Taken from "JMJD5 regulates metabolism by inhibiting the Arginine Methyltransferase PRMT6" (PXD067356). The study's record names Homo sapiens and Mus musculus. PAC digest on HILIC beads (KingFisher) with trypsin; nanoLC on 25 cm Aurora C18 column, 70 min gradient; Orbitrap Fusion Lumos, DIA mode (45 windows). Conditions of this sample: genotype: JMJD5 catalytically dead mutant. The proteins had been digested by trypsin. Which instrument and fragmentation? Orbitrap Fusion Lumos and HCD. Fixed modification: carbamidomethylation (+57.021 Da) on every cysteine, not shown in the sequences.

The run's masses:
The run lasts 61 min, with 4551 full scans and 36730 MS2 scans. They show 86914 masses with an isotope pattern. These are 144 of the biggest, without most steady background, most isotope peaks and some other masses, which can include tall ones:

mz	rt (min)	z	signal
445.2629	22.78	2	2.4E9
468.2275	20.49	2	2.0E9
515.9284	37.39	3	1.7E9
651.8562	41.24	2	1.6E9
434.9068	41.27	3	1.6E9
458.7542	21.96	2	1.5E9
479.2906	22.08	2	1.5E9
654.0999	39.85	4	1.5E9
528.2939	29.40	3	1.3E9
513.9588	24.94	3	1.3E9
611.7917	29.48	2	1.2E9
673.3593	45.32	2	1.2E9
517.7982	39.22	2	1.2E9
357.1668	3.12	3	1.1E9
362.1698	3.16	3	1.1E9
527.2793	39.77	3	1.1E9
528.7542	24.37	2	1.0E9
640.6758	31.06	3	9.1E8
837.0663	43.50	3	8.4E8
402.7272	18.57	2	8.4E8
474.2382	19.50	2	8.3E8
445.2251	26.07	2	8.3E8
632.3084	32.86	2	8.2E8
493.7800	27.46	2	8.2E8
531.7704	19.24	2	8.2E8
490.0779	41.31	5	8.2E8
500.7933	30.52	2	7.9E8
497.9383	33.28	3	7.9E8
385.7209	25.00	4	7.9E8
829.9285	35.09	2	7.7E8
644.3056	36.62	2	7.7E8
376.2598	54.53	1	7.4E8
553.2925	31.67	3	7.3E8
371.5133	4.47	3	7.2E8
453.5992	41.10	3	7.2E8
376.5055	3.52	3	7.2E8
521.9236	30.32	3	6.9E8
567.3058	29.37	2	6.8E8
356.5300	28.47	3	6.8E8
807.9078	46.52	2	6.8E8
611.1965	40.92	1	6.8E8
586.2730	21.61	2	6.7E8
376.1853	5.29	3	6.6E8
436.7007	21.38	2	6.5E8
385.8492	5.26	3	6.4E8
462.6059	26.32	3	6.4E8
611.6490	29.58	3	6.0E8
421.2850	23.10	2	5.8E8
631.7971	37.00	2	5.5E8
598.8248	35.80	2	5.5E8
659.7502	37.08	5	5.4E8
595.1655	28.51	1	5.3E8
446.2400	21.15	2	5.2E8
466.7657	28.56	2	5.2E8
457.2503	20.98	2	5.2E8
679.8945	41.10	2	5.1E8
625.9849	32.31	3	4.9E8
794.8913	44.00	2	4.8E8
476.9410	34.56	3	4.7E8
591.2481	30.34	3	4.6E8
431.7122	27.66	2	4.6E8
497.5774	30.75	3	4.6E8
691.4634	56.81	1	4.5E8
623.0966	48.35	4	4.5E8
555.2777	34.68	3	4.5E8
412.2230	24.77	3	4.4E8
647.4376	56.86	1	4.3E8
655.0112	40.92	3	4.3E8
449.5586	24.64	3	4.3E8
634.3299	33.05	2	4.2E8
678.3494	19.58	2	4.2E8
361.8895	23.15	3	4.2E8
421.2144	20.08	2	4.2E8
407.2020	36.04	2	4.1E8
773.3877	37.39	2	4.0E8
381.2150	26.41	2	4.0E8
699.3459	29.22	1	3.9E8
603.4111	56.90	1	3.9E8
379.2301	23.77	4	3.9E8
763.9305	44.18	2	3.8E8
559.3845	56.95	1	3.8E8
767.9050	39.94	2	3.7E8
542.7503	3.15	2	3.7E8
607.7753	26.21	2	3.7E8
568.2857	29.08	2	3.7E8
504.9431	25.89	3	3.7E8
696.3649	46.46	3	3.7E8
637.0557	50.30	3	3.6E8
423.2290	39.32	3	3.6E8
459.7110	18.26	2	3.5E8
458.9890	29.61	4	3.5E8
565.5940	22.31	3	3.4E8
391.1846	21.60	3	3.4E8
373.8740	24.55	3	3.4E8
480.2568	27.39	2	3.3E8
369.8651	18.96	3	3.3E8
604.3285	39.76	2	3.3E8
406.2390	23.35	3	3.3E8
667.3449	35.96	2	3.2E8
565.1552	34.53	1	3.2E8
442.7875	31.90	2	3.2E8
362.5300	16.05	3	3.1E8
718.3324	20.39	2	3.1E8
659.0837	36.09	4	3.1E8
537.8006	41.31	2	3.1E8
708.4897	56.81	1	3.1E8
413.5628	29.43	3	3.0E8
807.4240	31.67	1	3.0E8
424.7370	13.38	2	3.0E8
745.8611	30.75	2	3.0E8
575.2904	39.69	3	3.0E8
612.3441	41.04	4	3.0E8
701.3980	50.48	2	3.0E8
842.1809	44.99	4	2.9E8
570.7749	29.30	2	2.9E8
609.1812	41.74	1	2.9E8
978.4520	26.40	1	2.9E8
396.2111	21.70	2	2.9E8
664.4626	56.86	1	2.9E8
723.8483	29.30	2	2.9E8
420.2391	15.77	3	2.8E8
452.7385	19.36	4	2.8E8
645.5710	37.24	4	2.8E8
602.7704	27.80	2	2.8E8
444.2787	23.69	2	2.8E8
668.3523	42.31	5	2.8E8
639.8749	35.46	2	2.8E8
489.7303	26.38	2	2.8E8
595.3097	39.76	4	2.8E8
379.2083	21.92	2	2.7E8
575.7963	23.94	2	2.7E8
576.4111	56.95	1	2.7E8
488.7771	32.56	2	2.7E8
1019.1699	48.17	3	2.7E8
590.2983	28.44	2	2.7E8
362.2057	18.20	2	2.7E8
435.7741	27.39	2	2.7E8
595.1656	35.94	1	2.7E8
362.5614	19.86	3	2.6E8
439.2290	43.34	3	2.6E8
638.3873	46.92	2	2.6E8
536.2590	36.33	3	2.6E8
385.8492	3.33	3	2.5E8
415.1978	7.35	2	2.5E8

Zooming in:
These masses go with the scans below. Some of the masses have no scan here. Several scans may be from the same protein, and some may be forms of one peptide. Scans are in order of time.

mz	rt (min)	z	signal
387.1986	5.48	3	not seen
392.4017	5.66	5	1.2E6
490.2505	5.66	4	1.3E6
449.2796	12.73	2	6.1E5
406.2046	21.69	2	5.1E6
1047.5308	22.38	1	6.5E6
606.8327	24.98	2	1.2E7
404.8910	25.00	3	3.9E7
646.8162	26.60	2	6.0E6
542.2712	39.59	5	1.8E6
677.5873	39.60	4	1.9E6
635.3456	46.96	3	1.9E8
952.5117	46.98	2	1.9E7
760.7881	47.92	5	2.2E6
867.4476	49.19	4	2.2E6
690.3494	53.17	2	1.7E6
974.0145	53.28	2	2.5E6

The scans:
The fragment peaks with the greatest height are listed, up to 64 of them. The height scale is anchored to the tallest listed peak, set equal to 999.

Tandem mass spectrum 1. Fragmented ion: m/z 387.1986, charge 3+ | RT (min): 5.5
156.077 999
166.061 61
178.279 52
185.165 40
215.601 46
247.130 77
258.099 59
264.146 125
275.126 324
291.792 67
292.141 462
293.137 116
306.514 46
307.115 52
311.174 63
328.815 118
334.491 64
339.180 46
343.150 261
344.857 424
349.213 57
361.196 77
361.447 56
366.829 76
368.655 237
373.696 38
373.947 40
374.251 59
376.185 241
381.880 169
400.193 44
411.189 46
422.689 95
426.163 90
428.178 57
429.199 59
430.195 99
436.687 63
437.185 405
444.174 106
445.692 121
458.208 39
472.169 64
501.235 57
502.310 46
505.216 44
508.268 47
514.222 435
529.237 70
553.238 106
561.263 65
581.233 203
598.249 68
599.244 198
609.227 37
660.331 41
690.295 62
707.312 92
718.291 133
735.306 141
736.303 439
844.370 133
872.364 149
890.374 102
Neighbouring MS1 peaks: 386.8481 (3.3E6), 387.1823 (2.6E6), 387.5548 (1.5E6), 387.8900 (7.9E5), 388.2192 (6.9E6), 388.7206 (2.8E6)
Best match: no confident match

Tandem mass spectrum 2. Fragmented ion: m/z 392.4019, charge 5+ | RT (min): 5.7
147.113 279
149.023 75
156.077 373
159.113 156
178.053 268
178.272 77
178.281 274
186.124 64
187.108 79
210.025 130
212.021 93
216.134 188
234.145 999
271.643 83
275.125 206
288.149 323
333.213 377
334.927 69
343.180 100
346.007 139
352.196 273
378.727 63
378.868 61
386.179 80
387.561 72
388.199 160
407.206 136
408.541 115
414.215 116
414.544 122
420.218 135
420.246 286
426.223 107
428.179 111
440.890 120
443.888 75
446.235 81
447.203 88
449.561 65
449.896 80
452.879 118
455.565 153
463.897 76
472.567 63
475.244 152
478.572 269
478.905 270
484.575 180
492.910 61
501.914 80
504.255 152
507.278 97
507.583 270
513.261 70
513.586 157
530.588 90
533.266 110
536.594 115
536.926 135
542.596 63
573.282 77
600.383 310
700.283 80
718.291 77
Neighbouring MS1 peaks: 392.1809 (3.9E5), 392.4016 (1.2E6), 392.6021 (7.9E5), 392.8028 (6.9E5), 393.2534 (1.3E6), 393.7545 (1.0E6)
Best match: NRDRPTREHTTSSSVSK, probability 99%
From: Spliceosome-associated protein CWC15 homolog (CWC15, Q9P013)
Fragment annotation:
147.113  y1+
234.145  y2+
333.213  y3+
420.246  y4+
507.278  y5+
386.179  b3+
271.643  b4++
513.261  b8++
388.199  b9+++
455.565  b11+++
484.575  b12+++
513.586  b13+++
542.596  b14+++
216.134  y2-H2O+
504.255  b8-H2O++
573.282  b9-NH3++

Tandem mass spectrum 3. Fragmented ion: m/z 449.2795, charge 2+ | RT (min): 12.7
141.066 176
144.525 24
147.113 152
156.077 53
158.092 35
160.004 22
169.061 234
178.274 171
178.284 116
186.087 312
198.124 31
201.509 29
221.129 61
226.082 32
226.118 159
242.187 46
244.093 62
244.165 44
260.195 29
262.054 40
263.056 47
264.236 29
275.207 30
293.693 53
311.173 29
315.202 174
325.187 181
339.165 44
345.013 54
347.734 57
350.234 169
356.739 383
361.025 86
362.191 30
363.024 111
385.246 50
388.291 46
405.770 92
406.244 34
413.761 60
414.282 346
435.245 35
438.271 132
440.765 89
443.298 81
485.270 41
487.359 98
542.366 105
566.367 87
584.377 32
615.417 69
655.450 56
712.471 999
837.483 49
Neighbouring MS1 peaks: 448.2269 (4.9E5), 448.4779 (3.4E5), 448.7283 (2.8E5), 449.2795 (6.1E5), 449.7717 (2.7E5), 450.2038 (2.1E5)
Best match: ANPQVLKK, probability 99%
From: Isoform Gamma-1 of Serine/threonine-protein phosphatase 2A 56 kDa regulatory subunit gamma isoform (PPP2R5C, Q13362-2) (or a close relative)
Fragment annotation:
147.113  y1+
275.207  y2+
388.291  y3+
487.359  y4+
615.417  y5+
712.471  y6+
356.739  y6++
413.761  y7++
186.087  b2+
169.061  b2-NH3+
158.092  a2+
440.765  p-NH3++
198.124  internal PQ-CO
226.118  internal PQ
242.187  internal LK
325.187  internal PQV
438.271  internal PQVL
566.367  internal PQVLK

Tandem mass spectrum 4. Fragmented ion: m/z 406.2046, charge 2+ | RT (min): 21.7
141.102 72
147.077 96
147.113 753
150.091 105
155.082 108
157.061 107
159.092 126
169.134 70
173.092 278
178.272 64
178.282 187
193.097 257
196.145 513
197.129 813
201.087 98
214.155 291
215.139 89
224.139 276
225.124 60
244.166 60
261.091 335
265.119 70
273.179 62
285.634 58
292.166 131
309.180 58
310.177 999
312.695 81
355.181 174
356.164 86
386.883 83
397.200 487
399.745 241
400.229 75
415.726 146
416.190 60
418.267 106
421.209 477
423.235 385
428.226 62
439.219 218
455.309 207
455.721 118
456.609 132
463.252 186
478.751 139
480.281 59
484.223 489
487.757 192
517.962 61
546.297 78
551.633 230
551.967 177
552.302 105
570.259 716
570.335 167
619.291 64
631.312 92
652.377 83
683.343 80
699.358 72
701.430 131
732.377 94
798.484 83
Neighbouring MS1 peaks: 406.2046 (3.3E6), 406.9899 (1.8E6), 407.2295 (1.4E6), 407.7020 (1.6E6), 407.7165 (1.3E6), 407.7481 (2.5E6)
Best match: unassigned

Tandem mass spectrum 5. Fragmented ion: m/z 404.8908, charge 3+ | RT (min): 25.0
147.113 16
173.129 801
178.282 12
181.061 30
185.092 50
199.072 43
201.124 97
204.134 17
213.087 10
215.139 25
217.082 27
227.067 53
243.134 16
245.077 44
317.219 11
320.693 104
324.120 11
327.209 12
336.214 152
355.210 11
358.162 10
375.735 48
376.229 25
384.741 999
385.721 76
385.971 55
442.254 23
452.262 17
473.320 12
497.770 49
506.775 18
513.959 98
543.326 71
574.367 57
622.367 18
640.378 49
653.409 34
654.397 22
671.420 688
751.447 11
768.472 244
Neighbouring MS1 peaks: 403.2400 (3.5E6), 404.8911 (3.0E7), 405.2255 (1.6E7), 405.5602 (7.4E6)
Best match: SLEDPPTRIGK, probability 99%
From: Leucine zipper protein 1 (LUZP1, Q86V48)
Fragment annotation:
147.113  y1+
204.134  y2+
317.219  y3+
473.320  y4+
574.367  y5+
671.420  y6+
336.214  y6++
768.472  y7+
384.741  y7++
442.254  y8++
506.775  y9++
201.124  b2+
653.409  y6-H2O+
654.397  y6-NH3+
327.209  y6-H2O++
751.447  y7-NH3+
375.735  y7-H2O++
376.229  y7-NH3++
497.770  y9-H2O++
173.129  a2+
185.092  internal DP-CO
213.087  internal DP
215.139  internal LE-CO
217.082  internal ED-CO
227.067  internal ED-H2O
243.134  internal LE
245.077  internal ED
355.210  internal PTR
358.162  internal LED
452.262  internal PPTR
622.367  internal PPTRIG

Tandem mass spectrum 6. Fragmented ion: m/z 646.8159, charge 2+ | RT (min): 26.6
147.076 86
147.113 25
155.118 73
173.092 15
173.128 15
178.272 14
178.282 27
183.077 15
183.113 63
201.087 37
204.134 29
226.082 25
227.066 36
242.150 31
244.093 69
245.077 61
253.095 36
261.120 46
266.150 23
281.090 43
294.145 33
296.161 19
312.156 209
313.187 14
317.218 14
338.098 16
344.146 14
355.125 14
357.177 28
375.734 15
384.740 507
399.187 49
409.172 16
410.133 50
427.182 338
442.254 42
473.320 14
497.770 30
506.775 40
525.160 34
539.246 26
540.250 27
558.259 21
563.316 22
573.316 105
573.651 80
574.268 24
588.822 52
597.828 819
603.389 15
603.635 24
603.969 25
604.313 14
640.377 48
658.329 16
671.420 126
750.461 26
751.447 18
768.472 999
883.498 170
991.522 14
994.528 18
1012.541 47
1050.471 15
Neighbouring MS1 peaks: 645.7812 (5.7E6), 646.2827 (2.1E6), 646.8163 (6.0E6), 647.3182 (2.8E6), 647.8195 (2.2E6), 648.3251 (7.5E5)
Relative to scan 5, this peptide measures about 79.97 Da heavier. Shared peaks include scan 5's y2+, y3+, y4+, y6+, y7+, y7++, y8++ and y9++. Shifted by that mass: that scan's b2+ to 281.090.
Best match: S[+79.9663]LEDPPTRIGK, probability 99%
From: Leucine zipper protein 1 (LUZP1, Q86V48)
Fragment annotation:
147.113  y1+
204.134  y2+
317.218  y3+
473.320  y4+
671.420  y6+
768.472  y7+
384.740  y7++
883.498  y8+
442.254  y8++
1012.541  y9+
506.775  y9++
563.316  y10++
281.090  b2+
410.133  b3+
525.160  b4+
750.461  y7-H2O+
751.447  y7-NH3+
375.734  y7-H2O++
994.528  y9-H2O+
497.770  y9-H2O++
183.113  b2-H3PO4+
312.156  b3-H3PO4+
427.182  b4-H3PO4+
991.522  b9-H3PO4+
253.095  a2+
597.828  p-H3PO4++
227.066  internal ED-H2O
245.077  internal ED
296.161  internal PPT

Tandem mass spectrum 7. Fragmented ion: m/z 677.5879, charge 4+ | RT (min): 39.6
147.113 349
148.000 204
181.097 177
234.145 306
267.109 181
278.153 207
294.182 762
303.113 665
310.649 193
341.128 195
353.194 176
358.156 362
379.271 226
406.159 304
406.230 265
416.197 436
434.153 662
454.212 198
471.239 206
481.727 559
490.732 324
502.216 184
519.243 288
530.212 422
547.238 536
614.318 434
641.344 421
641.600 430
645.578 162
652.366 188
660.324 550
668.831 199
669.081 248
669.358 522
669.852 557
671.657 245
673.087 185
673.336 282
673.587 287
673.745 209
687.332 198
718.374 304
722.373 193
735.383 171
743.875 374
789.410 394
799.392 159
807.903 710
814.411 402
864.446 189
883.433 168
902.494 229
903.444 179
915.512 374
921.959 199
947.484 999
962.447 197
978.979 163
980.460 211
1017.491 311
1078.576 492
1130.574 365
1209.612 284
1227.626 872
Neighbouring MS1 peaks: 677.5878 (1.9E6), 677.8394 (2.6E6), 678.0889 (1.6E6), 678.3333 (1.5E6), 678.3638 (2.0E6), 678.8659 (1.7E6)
Best match: EHSRQINDIQLSRDMTMFVTASK, probability 99%
From: Eukaryotic translation initiation factor 3 subunit I (EIF3I, Q13347)
Fragment annotation:
147.113  y1+
234.145  y2+
406.230  y4+
652.366  y6+
687.332  y12++
743.875  y13++
807.903  y14++
864.446  y15++
921.959  y16++
978.979  y17++
814.411  y21+++
267.109  b2+
980.460  b8+
490.732  b8++
789.410  b13++
799.392  y14-NH3++
310.649  b5-H2O++
962.447  b8-H2O+
481.727  b8-H2O++
903.444  b15-H2O++
673.087  p-H2O++++
673.336  p-NH3++++
673.587  p-NH3++++ M+1

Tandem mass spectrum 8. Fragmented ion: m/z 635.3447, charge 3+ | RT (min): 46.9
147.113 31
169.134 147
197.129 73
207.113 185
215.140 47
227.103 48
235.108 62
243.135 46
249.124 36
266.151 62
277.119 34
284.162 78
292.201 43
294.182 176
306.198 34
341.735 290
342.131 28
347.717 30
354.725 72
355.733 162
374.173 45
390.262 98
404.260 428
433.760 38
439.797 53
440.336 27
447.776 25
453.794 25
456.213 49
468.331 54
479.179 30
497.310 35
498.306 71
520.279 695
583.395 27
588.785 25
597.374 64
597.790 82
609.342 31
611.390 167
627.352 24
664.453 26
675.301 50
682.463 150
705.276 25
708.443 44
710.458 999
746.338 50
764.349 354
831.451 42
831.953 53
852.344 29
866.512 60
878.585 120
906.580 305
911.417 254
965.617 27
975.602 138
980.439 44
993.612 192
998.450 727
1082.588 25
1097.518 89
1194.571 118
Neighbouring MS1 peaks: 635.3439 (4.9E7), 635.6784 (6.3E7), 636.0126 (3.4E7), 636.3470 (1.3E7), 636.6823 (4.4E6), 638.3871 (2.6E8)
Best match: LEVRLVPVSFEDPEFK, probability 99%
From: Isoform ATE1-2 of Arginyl-tRNA--protein transferase 1 (ATE1, O95260-2)
Fragment annotation:
147.113  y1+
294.182  y2+
520.279  y4+
764.349  y6+
911.417  y7+
456.213  y7++
998.450  y8+
1097.518  y9+
1194.571  y10+
597.790  y10++
831.451  y14++
243.135  b2+
498.306  b4+
611.390  b5+
306.198  b5++
710.458  b6+
355.733  b6++
404.260  b7++
906.580  b8+
453.794  b8++
993.612  b9+
497.310  b9++
746.338  y6-H2O+
980.439  y8-H2O+
588.785  y10-H2O++
975.602  b9-H2O+
215.140  a2+
583.395  a5+
682.463  a6+
878.585  a8+
965.617  a9+
169.134  internal VP-CO
197.129  internal VP
207.113  internal SF-CO
227.103  internal PE
235.108  internal SF
249.124  internal FE-CO
266.151  internal PVS-H2O
277.119  internal FE
284.162  internal PVS
342.131  internal EDP
374.173  internal PEF
468.331  internal VRLV
479.179  internal SFED
675.301  internal PVSFED
831.953  y14++ M+1

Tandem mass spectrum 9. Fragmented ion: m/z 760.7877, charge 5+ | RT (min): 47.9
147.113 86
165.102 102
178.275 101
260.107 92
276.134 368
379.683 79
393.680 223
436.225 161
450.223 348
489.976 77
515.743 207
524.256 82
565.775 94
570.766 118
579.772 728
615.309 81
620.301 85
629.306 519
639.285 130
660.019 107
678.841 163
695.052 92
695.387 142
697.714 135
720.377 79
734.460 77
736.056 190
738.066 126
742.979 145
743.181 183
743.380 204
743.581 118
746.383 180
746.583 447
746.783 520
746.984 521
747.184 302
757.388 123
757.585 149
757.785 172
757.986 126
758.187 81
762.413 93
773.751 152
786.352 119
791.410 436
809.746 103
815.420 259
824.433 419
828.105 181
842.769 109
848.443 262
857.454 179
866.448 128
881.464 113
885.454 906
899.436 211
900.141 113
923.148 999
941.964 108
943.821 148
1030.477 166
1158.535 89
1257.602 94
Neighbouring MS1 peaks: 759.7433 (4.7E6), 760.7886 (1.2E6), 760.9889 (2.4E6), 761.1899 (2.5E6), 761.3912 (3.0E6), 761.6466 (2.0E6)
Best match: no reliable match

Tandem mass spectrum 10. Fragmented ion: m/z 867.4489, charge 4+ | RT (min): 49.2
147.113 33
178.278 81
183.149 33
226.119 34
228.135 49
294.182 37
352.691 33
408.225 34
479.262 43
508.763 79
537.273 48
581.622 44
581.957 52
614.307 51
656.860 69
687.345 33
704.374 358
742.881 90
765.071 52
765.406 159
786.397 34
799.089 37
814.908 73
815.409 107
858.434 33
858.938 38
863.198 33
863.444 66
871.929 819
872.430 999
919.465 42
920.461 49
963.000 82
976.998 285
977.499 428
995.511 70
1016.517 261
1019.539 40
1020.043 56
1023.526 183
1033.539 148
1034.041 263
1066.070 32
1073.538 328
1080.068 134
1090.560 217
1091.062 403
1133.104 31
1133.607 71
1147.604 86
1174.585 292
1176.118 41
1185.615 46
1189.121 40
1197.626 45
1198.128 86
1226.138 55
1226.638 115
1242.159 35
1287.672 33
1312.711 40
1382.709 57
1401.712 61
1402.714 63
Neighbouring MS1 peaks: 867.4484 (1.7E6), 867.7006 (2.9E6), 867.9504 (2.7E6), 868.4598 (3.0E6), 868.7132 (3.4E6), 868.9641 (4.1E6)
Best match: AEEERIRMENILSGNPLLNLTGPSQPQANFK, probability 99%
From: Spliceosome-associated protein CWC15 homolog (CWC15, Q9P013)
Fragment annotation:
147.113  y1+
294.182  y2+
408.225  y3+
479.262  y4+
704.374  y6+
352.691  y6++
919.465  y8+
1016.517  y9+
508.763  y9++
1073.538  y10+
537.273  y10++
1174.585  y11+
1287.672  y12+
1401.712  y13+
1226.638  y23++
742.881  b12++
786.397  b13++
814.908  b14++
871.929  b15++
581.622  b15+++
920.461  b16++
976.998  b17++
1033.539  b18++
1090.560  b19++
765.071  b20+++
1197.626  b21++
1226.138  b22++
687.345  y6-NH3+
815.409  y7-NH3+
1189.121  b21-NH3++
863.198  p-NH3++++
226.119  internal QP
228.135  internal NI
581.957  b15+++ M+1
863.444  p-NH3++++ M+1
872.430  b15++ M+1
977.499  b17++ M+1
1034.041  b18++ M+1
1091.062  b19++ M+1
1198.128  b21++ M+1
1402.714  y13+ M+1

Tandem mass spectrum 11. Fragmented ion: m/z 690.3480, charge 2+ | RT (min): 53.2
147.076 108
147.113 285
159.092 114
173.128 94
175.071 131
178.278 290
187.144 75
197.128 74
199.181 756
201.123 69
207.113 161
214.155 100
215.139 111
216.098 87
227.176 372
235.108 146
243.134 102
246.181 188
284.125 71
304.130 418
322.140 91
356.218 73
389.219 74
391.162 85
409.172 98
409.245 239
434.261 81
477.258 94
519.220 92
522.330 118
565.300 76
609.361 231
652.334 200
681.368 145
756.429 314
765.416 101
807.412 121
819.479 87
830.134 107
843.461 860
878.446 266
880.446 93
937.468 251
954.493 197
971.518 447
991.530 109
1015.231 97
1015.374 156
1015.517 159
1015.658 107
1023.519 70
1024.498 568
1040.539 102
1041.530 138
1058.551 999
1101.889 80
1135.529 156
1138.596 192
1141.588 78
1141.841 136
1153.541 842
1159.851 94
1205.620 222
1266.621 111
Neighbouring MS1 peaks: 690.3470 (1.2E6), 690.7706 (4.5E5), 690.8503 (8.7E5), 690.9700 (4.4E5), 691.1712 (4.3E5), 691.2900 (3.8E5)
Best match: SSFSQSFSLYVK, probability 99%
From: Isoform ATE1-2 of Arginyl-tRNA--protein transferase 1 (ATE1, O95260-2)
Fragment annotation:
147.113  y1+
246.181  y2+
409.245  y3+
522.330  y4+
609.361  y5+
756.429  y6+
843.461  y7+
971.518  y8+
1058.551  y9+
1205.620  y10+
175.071  b2+
322.140  b3+
409.172  b4+
954.493  y8-NH3+
477.258  y8-H2O++
1040.539  y9-H2O+
1041.530  y9-NH3+
304.130  b3-H2O+
391.162  b4-H2O+
519.220  b5-H2O+
147.076  a2+
173.128  internal SL-CO
201.123  internal SL
207.113  internal SF-CO
216.098  internal SQ
235.108  internal SF
Likely interfering peptide: LLESGDLSMSSIK (2+), giving b2+ 227.176, b3+ 356.218, y4+ 434.261, y5+ 565.300, y6+ 652.334, y7+ 765.416, y8+ 880.446, y9+ 937.468, y10+ 1024.498, y11+ 1153.541, y12+ 1266.621

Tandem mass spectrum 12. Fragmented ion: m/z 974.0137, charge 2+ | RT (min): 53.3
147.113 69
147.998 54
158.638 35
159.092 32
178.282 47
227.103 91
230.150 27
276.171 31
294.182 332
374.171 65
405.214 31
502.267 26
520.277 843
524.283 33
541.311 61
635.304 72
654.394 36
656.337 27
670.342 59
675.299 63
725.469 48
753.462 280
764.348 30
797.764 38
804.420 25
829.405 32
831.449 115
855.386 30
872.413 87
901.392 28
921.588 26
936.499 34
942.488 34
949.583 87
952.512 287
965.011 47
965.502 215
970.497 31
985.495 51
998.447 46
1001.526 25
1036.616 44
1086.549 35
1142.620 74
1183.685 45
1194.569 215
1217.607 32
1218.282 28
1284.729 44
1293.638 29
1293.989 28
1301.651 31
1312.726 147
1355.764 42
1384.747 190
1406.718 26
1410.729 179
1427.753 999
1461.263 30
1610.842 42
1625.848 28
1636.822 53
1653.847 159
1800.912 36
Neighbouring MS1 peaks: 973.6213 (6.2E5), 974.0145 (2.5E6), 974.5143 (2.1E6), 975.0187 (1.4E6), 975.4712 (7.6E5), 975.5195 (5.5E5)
Compared with scan 8, this peptide measures about 43.00 Da heavier. Recurring here: that scan's y1+, y2+, y4+, y6+, y8+, y10+ and y14++. Moved by the same mass: that scan's b4+ to 541.311, b5+ to 654.394, b6+ to 753.462, b8+ to 949.583, b9+ to 1036.616.
Best match: [+43.0058]-LEVRLVPVSFEDPEFK, probability 80%
From: Isoform ATE1-2 of Arginyl-tRNA--protein transferase 1 (ATE1, O95260-2), if the peptide is right
Fragment annotation:
147.113  y1+
294.182  y2+
520.277  y4+
635.304  y5+
764.348  y6+
998.447  y8+
1194.569  y10+
1293.638  y11+
1406.718  y12+
831.449  y14++
541.311  b4+
654.394  b5+
753.462  b6+
949.583  b8+
1036.616  b9+
1183.685  b10+
1312.726  b11+
1427.753  b12+
1653.847  b14+
1800.912  b15+
276.171  y2-H2O+
405.214  y3-H2O+
502.267  y4-H2O+
524.283  b4-NH3+
1410.729  b12-NH3+
1636.822  b14-NH3+
725.469  a6+
921.588  a8+
1284.729  a11+
1625.848  a14+
965.011  p-H2O++
965.502  p-NH3++
227.103  internal PE
374.171  internal PEF
675.299  internal PVSFED

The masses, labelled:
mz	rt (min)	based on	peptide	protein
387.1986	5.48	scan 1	unlabelled	-
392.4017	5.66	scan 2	NRDRPTREHTTSSSVSK	CWC15
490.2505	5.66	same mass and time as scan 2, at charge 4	NRDRPTREHTTSSSVSK	CWC15
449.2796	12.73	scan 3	ANPQVLKK	PPP2R5C (or a close relative)
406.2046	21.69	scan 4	unlabelled	-
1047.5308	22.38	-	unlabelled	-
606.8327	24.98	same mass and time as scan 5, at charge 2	SLEDPPTRIGK	LUZP1
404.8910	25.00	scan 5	SLEDPPTRIGK	LUZP1
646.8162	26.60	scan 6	S[+79.9663]LEDPPTRIGK	LUZP1
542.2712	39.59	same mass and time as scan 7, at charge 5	EHSRQINDIQLSRDMTMFVTASK	EIF3I
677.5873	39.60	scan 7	EHSRQINDIQLSRDMTMFVTASK	EIF3I
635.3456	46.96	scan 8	LEVRLVPVSFEDPEFK	ATE1
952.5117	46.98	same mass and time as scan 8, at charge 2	LEVRLVPVSFEDPEFK	ATE1
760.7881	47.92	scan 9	unlabelled	-
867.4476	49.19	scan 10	AEEERIRMENILSGNPLLNLTGPSQPQANFK	CWC15
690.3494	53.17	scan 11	SSFSQSFSLYVK	ATE1
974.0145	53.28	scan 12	[+43.0058]-LEVRLVPVSFEDPEFK (uncertain)	ATE1, if the peptide is right

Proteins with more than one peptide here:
- Scans 2 and 10: 2 peptides of Spliceosome-associated protein CWC15 homolog (CWC15, Q9P013). These scans cover residues 75-91 and 153-183 of its 229 residues.
- Scans 8 and 11: 2 peptides of Isoform ATE1-2 of Arginyl-tRNA--protein transferase 1 (ATE1, O95260-2). These scans cover residues 270-297 of its 518 residues. Scan 12 may belong here too.